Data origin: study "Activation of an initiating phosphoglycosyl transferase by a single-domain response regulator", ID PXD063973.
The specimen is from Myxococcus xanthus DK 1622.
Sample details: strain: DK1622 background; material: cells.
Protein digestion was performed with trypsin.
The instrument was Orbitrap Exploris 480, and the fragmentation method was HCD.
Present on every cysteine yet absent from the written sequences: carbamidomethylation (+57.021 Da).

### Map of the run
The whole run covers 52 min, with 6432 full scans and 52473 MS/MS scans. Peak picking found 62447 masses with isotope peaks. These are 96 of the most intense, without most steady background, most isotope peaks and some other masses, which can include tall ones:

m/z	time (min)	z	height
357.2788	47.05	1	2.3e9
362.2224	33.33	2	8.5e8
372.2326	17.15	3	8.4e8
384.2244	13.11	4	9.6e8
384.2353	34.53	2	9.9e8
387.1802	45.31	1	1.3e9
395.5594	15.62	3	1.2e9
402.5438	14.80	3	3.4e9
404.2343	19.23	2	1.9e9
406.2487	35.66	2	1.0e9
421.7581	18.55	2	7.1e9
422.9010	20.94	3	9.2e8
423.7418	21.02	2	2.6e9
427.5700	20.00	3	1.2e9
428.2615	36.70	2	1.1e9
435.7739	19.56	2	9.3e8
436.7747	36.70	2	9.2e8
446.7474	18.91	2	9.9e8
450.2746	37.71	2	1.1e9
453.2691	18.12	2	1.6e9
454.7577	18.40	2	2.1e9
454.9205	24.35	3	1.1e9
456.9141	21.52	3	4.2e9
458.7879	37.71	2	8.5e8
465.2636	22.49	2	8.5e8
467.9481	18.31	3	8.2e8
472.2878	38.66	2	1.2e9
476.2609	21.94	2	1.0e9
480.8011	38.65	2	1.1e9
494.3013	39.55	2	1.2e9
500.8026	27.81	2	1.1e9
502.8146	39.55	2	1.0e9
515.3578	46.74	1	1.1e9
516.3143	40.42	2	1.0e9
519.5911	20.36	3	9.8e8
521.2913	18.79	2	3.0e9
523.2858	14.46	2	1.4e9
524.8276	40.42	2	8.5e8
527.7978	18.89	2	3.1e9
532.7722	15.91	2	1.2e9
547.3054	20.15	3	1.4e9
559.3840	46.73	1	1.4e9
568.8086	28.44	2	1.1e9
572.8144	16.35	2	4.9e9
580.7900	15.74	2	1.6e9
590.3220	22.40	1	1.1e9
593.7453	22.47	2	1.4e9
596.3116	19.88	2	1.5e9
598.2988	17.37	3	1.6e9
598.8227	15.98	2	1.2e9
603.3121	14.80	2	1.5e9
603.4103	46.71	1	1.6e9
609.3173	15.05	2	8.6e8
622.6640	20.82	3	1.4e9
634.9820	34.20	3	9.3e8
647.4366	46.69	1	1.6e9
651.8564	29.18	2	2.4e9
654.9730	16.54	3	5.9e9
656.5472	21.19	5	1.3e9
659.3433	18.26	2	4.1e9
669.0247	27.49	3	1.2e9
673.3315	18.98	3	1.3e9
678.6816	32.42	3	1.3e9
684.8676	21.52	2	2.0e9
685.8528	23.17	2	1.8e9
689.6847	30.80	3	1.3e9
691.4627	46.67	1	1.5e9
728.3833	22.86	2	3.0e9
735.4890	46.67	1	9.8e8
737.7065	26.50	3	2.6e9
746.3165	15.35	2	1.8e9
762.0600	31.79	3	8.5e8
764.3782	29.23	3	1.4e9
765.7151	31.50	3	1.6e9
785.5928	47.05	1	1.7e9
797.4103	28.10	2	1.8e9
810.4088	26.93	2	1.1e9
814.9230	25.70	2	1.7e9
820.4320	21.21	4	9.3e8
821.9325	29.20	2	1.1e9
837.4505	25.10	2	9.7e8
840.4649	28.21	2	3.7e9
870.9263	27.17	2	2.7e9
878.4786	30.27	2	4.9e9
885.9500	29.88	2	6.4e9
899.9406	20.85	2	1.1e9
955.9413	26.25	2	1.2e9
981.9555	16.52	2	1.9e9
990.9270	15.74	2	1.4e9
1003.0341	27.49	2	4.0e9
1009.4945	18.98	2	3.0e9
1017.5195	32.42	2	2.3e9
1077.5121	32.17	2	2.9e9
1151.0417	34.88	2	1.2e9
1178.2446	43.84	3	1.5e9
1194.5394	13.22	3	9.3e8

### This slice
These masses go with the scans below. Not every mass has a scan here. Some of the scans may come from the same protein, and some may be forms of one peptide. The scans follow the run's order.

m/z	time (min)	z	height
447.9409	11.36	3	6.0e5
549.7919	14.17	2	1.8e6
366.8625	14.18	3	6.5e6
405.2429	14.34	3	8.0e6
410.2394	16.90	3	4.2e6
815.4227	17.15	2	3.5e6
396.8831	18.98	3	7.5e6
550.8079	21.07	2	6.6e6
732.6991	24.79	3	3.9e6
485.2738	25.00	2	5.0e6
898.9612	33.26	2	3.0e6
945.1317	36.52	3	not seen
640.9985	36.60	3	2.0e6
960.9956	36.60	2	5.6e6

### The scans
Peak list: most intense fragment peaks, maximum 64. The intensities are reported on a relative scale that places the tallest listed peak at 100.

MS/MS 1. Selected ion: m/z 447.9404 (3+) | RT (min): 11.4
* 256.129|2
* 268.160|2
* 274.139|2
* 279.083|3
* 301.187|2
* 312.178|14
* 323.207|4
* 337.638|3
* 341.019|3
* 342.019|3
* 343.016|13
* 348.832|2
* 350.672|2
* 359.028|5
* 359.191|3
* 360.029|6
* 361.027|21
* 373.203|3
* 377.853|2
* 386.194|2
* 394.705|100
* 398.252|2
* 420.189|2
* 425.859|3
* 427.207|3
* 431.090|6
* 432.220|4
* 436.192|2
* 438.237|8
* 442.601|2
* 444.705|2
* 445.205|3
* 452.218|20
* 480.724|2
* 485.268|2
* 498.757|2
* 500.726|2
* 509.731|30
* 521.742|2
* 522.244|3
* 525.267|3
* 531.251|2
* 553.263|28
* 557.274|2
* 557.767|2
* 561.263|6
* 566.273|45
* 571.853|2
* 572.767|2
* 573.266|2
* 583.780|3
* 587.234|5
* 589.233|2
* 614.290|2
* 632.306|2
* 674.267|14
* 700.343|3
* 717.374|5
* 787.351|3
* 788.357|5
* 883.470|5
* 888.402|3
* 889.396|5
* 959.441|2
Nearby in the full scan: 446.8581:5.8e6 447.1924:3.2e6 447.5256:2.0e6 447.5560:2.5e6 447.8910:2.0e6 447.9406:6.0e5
Proposed sequence: KALALKPTATEAK
Confidence: 60%
Source protein: Response regulator (MXAN_2050, Q1DAP4), if the peptide is right
Identified fragments: y7^2+ at 359.191; y11^2+ at 571.853; y7-NH3 at 700.343; y7 at 717.374
Likely co-fragmented peptide: MM(ox)TATLSCDHR (3+, m/z 446.86): b2 at 279.083; y2 at 312.178; y3 at 427.207; y4 at 587.234; y5 at 674.267; y6 at 787.351; y7 at 888.402; y8 at 959.441

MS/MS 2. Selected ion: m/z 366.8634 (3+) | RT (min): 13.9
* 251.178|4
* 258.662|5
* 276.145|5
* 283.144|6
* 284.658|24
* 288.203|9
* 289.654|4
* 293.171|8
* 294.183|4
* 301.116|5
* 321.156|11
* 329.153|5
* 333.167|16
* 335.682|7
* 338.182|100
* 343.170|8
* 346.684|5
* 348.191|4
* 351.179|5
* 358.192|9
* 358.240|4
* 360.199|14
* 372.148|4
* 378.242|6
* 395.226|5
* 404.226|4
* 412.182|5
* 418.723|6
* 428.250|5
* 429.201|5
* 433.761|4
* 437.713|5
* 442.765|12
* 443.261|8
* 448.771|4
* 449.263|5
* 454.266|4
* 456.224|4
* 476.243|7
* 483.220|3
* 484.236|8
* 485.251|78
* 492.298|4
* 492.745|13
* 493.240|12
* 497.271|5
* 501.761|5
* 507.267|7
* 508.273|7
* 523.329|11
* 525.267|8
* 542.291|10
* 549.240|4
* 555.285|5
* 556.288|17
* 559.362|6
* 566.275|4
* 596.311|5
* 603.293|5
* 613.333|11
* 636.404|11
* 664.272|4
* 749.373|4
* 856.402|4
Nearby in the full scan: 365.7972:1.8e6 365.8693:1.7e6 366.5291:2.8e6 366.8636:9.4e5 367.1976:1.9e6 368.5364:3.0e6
Proposed sequence: LKGENAFYR picked at isotope +1
Confidence: 99%
Source protein: Response regulator (MXAN_2050, Q1DAP4)
Identified fragments: internal GEN at 301.116; y2-NH3 at 321.156; y2 at 338.182; b4 at 428.250; y8-NH3^2+ at 484.236; y3 at 485.251; y8^2+ at 492.745; b5-NH3 at 525.267; b5 at 542.291; y4 at 556.288; b6-NH3 at 596.311; b6 at 613.333; y7 at 856.402

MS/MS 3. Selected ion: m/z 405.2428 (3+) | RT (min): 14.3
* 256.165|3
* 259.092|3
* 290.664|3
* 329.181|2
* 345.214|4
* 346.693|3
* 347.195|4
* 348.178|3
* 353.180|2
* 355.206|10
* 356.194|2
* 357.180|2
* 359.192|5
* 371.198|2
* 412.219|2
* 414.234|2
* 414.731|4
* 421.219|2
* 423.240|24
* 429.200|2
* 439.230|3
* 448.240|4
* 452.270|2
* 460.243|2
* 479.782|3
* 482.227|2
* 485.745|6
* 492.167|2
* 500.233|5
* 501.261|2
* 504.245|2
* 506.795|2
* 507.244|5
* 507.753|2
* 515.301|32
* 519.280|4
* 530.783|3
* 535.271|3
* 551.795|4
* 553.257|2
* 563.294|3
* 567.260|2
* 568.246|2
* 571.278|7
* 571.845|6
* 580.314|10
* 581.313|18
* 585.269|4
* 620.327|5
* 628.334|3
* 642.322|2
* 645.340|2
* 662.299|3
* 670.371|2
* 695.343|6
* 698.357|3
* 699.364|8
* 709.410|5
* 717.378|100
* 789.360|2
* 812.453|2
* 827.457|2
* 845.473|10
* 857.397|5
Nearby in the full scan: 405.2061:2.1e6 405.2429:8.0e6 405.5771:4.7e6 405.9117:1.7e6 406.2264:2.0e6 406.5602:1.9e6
Proposed sequence: ALALKPTATEAK
Confidence: 99%
Source protein: Response regulator (MXAN_2050, Q1DAP4)
Identified fragments: b3 at 256.165; y3-H2O at 329.181; y3 at 347.195; y7^2+ at 359.192; y8-H2O^2+ at 414.234; y8-NH3^2+ at 414.731; y8^2+ at 423.240; y4 at 448.240; y9^2+ at 479.782; internal PTATE at 500.233; y5-H2O at 501.261; y10^2+ at 515.301; y5 at 519.280; y11^2+ at 571.845; y6 at 620.327; y7-H2O at 699.364; y7 at 717.378; y8-H2O at 827.457; y8 at 845.473

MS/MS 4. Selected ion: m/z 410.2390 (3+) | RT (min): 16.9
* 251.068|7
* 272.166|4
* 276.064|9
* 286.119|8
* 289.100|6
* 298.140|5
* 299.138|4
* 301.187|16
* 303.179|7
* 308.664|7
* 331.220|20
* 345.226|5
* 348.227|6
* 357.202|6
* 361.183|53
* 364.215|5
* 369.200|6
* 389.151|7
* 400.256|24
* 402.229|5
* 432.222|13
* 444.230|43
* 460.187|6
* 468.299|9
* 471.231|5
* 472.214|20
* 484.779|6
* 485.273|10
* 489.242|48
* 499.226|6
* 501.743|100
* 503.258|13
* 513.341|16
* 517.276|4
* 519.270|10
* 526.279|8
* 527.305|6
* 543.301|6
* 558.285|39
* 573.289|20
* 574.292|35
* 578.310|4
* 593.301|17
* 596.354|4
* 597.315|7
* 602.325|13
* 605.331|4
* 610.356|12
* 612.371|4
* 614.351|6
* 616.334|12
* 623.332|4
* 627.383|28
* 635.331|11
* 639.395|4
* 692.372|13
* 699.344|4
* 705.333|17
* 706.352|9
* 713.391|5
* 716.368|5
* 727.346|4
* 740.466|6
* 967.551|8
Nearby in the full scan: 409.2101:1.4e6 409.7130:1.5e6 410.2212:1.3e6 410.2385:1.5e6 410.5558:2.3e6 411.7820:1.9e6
Proposed sequence: KTGLINIQGER
Confidence: 99%
Source protein: Response regulator (MXAN_2050, Q1DAP4)
Identified fragments: y3 at 361.183; b4 at 400.256; y4-H2O at 471.231; y4-NH3 at 472.214; y4 at 489.242; b5 at 513.341; y5 at 602.325; b6-NH3 at 610.356; b6 at 627.383; y6-NH3 at 699.344; y6 at 716.368; b7 at 740.466

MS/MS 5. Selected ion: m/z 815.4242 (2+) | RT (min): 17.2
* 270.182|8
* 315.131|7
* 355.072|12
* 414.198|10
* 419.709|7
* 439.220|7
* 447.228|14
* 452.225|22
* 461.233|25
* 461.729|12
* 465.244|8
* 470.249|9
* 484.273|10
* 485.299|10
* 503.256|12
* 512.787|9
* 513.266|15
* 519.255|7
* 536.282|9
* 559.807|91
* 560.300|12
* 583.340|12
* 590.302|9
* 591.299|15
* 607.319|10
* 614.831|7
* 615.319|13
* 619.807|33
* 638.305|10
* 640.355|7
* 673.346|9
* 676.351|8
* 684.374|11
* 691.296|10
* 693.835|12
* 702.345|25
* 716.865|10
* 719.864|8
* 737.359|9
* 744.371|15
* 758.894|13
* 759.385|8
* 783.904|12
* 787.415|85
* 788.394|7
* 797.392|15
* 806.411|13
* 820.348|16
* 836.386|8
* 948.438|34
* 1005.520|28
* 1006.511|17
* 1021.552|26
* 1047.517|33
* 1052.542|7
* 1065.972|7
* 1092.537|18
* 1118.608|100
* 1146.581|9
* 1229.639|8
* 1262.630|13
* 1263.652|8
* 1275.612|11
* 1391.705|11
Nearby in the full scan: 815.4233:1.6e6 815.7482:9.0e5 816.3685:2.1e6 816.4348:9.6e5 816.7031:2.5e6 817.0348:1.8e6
Proposed sequence: LLQEVVKEEDSNAR
Confidence: 99%
Source protein: Response regulator (MXAN_2050, Q1DAP4)
Identified fragments: y4 at 447.228; b4 at 484.273; b5 at 583.340; y11^2+ at 638.305; y6 at 691.296; y12-NH3^2+ at 693.835; y12^2+ at 702.345; b13-NH3^2+ at 719.864; y13^2+ at 758.894; p-H2O^2+ at 806.411; y7 at 820.348; y8 at 948.438; y9 at 1047.517; y10 at 1146.581; y11 at 1275.612

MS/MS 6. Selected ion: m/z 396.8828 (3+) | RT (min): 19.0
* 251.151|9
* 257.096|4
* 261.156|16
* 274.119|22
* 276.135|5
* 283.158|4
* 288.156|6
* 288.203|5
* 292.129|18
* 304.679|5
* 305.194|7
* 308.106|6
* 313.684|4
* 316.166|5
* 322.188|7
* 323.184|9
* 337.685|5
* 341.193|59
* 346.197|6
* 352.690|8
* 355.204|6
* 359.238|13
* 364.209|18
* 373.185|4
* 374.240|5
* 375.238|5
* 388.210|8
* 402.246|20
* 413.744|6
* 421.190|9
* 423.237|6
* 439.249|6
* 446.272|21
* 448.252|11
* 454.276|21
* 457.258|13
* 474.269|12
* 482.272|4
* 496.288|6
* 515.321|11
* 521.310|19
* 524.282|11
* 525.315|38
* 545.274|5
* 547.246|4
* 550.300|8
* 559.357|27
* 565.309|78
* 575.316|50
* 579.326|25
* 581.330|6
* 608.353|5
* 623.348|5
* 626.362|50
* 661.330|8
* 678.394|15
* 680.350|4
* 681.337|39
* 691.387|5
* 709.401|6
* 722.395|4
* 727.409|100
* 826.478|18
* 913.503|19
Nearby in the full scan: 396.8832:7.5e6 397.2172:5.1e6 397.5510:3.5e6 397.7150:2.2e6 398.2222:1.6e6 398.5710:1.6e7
Proposed sequence: AGFSVTTAIHGK
Confidence: 99%
Source protein: Response regulator (MXAN_2050, Q1DAP4)
Identified fragments: internal IH at 251.151; internal GFS-H2O at 274.119; b3 at 276.135; internal SVT at 288.156; internal GFS at 292.129; y6-H2O^2+ at 304.679; y6^2+ at 313.684; internal AIH at 322.188; y3-H2O at 323.184; y3 at 341.193; y7-H2O^2+ at 355.204; y7^2+ at 364.209; y8^2+ at 413.744; internal TAIH at 423.237; y9-H2O^2+ at 448.252; y4 at 454.276; y9^2+ at 457.258; y5 at 525.315; b6-H2O at 545.274; y11-H2O^2+ at 550.300; y6-H2O at 608.353; y6 at 626.362; y7-H2O at 709.401; y7 at 727.409; y8 at 826.478; y9 at 913.503

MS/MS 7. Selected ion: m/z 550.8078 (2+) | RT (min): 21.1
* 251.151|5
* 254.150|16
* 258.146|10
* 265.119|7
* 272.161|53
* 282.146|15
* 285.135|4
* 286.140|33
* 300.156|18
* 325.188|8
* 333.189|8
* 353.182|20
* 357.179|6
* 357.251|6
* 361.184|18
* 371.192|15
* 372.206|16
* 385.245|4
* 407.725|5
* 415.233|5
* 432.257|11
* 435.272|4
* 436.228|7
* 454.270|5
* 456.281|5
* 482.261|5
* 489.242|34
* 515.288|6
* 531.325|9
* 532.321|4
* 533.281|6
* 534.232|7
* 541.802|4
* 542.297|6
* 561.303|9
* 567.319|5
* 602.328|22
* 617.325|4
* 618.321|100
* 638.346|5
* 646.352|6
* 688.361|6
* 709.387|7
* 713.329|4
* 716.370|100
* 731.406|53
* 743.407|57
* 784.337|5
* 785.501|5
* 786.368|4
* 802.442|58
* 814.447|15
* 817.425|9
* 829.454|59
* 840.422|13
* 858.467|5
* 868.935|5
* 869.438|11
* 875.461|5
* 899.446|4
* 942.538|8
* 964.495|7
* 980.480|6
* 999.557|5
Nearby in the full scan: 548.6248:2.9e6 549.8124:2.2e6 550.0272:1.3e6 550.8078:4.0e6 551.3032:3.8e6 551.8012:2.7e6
Against scan 4, this peptide measures about 128.09 Da lighter. The peaks in common include that scan's y3, y4, y5 and y6. Moved by the same mass: scan 4's b4 to 272.161 (b3 here), b5 to 385.245 (b4 here).
Proposed sequence: TGLINIQGER
Confidence: 99%
Source protein: Response regulator (MXAN_2050, Q1DAP4)
Identified fragments: b3-H2O at 254.150; b3 at 272.161; a4 at 357.251; y3 at 361.184; b4 at 385.245; y7^2+ at 415.233; b5-NH3 at 482.261; y4 at 489.242; p-H2O^2+ at 541.802; p-NH3^2+ at 542.297; y5 at 602.328; y6 at 716.370; y7 at 829.454; y8 at 942.538; y9 at 999.557
Likely co-fragmented peptide: EGIALGEVSAR (2+, m/z 551.30): b3 at 300.156; y3 at 333.189; b4 at 371.192; y4 at 432.257; y5 at 561.303; y6 at 618.321; y7 at 731.406; y8 at 802.442

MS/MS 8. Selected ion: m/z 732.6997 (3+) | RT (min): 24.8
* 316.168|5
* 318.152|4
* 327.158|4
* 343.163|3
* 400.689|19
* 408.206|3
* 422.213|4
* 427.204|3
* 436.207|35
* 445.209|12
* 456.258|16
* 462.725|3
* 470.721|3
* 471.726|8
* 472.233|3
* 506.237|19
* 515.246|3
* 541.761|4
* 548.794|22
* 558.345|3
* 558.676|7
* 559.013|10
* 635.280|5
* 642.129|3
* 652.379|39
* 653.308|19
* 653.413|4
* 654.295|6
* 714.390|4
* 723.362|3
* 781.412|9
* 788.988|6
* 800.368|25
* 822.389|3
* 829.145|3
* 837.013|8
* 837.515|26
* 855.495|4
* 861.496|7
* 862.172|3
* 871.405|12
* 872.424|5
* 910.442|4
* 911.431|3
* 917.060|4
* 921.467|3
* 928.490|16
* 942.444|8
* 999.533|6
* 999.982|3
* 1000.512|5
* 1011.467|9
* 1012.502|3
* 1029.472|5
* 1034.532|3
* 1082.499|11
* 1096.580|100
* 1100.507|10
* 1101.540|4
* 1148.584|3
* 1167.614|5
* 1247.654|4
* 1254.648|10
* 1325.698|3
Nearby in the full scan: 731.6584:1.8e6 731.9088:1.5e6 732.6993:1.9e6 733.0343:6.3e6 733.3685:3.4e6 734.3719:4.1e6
Proposed sequence: AHGAASSAFAASAPAFEPVPSPR
Confidence: 99%
Source protein: Response regulator (MXAN_2050, Q1DAP4)
Identified fragments: internal PAF at 316.168; b8-H2O^2+ at 318.152; b8^2+ at 327.158; b9^2+ at 400.689; b5 at 408.206; b10-H2O^2+ at 427.204; b10^2+ at 436.207; internal PAFE at 445.209; y4 at 456.258; b11-H2O^2+ at 462.725; b11^2+ at 471.726; b12-H2O^2+ at 506.237; b12^2+ at 515.246; b13-H2O^2+ at 541.761; y10^2+ at 548.794; b8-H2O at 635.280; y6 at 652.379; b8 at 653.308; y7 at 781.412; b9 at 800.368; b10 at 871.405; b20-H2O^2+ at 910.442; y19-H2O^2+ at 921.467; y8 at 928.490; b11 at 942.444; y9 at 999.533; b12-H2O at 1011.467; b12 at 1029.472; b13-H2O at 1082.499; y10 at 1096.580; b13 at 1100.507; y11 at 1167.614; y12 at 1254.648; y13 at 1325.698

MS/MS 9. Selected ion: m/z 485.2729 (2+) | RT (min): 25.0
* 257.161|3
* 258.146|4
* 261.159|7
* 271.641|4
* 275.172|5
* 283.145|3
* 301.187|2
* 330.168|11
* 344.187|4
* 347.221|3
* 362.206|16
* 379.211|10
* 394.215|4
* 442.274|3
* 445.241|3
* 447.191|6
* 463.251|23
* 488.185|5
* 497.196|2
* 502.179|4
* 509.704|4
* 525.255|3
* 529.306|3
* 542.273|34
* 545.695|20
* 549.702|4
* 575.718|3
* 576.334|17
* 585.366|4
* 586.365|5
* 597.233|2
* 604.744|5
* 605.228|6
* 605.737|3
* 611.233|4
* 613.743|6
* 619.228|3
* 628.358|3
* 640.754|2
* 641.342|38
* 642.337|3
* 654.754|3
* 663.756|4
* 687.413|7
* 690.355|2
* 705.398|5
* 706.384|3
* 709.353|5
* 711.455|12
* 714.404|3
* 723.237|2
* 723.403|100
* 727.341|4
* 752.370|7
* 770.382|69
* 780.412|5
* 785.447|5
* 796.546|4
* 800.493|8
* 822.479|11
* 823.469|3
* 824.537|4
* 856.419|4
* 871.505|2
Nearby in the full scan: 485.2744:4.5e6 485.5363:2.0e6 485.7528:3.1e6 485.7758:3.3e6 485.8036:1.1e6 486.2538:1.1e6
Proposed sequence: FVFLTSQK
Confidence: 99%
Source protein: Response regulator (MXAN_2050, Q1DAP4)
Identified fragments: y2-H2O at 257.161; y2-NH3 at 258.146; y2 at 275.172; y3-H2O at 344.187; y3 at 362.206; b3 at 394.215; y4-H2O at 445.241; y4 at 463.251; y5 at 576.334; y6-H2O at 705.398; y6-NH3 at 706.384; y6 at 723.403; y7 at 822.479

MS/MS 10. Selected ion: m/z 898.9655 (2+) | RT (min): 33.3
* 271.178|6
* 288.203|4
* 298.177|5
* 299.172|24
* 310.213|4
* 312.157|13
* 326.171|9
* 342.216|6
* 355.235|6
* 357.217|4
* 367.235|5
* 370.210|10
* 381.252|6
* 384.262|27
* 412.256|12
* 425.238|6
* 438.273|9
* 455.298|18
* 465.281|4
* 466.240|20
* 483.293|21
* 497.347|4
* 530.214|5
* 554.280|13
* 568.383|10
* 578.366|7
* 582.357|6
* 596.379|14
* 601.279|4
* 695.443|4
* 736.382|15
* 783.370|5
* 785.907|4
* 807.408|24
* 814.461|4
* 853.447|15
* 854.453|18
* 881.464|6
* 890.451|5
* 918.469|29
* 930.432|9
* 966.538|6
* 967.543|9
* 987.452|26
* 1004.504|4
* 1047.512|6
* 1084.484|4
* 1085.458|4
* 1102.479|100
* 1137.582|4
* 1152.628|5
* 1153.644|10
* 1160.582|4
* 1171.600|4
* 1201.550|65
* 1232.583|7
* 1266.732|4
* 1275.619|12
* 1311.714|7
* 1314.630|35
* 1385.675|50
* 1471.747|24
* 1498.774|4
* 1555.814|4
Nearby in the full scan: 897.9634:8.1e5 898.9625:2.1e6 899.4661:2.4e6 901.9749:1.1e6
Proposed sequence: AGLGIALVN(deam)GFTTDGAYR
Confidence: 99%
Source protein: Response regulator (MXAN_2050, Q1DAP4)
Identified fragments: a4 at 271.178; b4 at 299.172; internal LGIA at 355.235; a5 at 384.262; b5 at 412.256; a6 at 455.298; b6-H2O at 465.281; y4 at 466.240; b6 at 483.293; a7 at 568.383; b7-H2O at 578.366; b7 at 596.379; y11^2+ at 601.279; b8 at 695.443; y7 at 783.370; y17-H2O^2+ at 854.453; p-NH3^2+ at 890.451; y8 at 930.432; y9 at 987.452; y10-H2O at 1084.484; y10-NH3 at 1085.458; y10 at 1102.479; y11 at 1201.550; y12 at 1314.630; y13 at 1385.675; y14 at 1498.774

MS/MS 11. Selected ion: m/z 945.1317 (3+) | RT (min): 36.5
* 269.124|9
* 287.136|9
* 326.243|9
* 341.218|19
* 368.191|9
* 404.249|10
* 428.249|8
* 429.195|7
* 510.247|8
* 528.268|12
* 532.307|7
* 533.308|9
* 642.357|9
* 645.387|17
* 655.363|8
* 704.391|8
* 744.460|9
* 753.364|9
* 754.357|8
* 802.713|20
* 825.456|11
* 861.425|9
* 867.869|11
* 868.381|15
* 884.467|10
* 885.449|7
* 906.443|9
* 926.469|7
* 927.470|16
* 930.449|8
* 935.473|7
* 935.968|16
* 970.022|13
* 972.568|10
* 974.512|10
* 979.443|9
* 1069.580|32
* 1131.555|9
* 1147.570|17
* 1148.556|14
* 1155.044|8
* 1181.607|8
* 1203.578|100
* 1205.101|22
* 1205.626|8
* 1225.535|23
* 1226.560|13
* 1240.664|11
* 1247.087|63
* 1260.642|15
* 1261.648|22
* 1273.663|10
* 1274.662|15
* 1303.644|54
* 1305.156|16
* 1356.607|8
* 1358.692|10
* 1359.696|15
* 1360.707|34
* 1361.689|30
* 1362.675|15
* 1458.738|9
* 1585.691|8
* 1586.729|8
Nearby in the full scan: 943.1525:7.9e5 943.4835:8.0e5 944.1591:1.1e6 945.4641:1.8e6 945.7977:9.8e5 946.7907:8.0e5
Proposed sequence: VQISPPDLVLADTKMPEMDGFELCK
Confidence: 90%
Source protein: Response regulator (MXAN_2050, Q1DAP4)
Identified fragments: internal LVL at 326.243; b3 at 341.218; b4 at 428.249; y6 at 753.364; y7 at 868.381; b18-H2O^2+ at 974.512; y20^2+ at 1155.044; y21^2+ at 1203.578; y10 at 1225.535; y22^2+ at 1247.087; y23^2+ at 1303.644; y13 at 1585.691

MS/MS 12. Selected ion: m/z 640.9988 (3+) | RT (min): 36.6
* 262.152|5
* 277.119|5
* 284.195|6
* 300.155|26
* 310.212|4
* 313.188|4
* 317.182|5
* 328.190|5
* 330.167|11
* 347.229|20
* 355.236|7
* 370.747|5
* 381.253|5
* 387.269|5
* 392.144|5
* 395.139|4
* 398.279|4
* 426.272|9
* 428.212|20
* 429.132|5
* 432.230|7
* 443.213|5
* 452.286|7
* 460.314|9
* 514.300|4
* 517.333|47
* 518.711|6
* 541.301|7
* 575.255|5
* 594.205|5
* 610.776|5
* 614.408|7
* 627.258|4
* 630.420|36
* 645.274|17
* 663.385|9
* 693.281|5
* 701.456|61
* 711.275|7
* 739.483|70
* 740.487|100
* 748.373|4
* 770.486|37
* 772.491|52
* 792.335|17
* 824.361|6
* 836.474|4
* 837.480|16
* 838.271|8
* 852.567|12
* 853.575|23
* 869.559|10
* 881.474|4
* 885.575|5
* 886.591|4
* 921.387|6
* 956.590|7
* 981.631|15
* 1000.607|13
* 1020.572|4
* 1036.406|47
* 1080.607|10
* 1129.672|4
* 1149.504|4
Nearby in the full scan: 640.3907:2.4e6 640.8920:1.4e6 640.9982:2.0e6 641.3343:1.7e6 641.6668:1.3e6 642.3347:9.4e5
Proposed sequence: VVEDSDFEDLAALGIISK
Confidence: 99%
Source protein: Response regulator (MXAN_2050, Q1DAP4)
Identified fragments: internal LGI at 284.195; internal AALG at 313.188; b3 at 328.190; y3 at 347.229; internal ALGI at 355.236; internal DFE at 392.144; b4 at 443.213; y4 at 460.314; y5 at 517.333; b6-H2O at 627.258; y6 at 630.420; b6 at 645.274; y7 at 701.456; y8 at 772.491; b7 at 792.335; y9 at 885.575; b8 at 921.387; y10 at 1000.607; b9 at 1036.406; b10 at 1149.504
Likely co-fragmented peptide: DALQIPALAIVR (2+, m/z 640.39): b3 at 300.155; y3 at 387.269; b4 at 428.212; b5 at 541.301; y7 at 739.483; y8 at 852.567

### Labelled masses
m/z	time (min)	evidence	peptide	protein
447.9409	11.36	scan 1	KALALKPTATEAK (uncertain)	Response regulator (Q1DAP4), if the peptide is right
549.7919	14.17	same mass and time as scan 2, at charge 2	LKGENAFYR picked at isotope +1	Response regulator (Q1DAP4)
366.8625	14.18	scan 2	LKGENAFYR picked at isotope +1	Response regulator (Q1DAP4)
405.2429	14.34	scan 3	ALALKPTATEAK	Response regulator (Q1DAP4)
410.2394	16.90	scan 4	KTGLINIQGER	Response regulator (Q1DAP4)
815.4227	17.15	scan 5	LLQEVVKEEDSNAR	Response regulator (Q1DAP4)
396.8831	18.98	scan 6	AGFSVTTAIHGK	Response regulator (Q1DAP4)
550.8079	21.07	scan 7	TGLINIQGER	Response regulator (Q1DAP4)
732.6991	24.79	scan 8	AHGAASSAFAASAPAFEPVPSPR	Response regulator (Q1DAP4)
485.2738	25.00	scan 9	FVFLTSQK	Response regulator (Q1DAP4)
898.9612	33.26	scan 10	AGLGIALVN(deam)GFTTDGAYR	Response regulator (Q1DAP4)
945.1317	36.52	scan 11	VQISPPDLVLADTKMPEMDGFELCK	Response regulator (Q1DAP4)
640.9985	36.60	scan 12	VVEDSDFEDLAALGIISK	Response regulator (Q1DAP4)
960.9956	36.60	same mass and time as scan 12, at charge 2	VVEDSDFEDLAALGIISK	Response regulator (Q1DAP4)

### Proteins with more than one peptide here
- Scans 2, 3, 4, 5, 6, 7, 8, 9, 10, 11 and 12: 11 peptides of Response regulator (MXAN_2050, Q1DAP4). These scans cover residues 26-37, 43-67, 80-87, 160-170, 189-197, 285-302, 492-514, 833-862 and 867-880 of its 927 residues. Scan 1 may belong here too.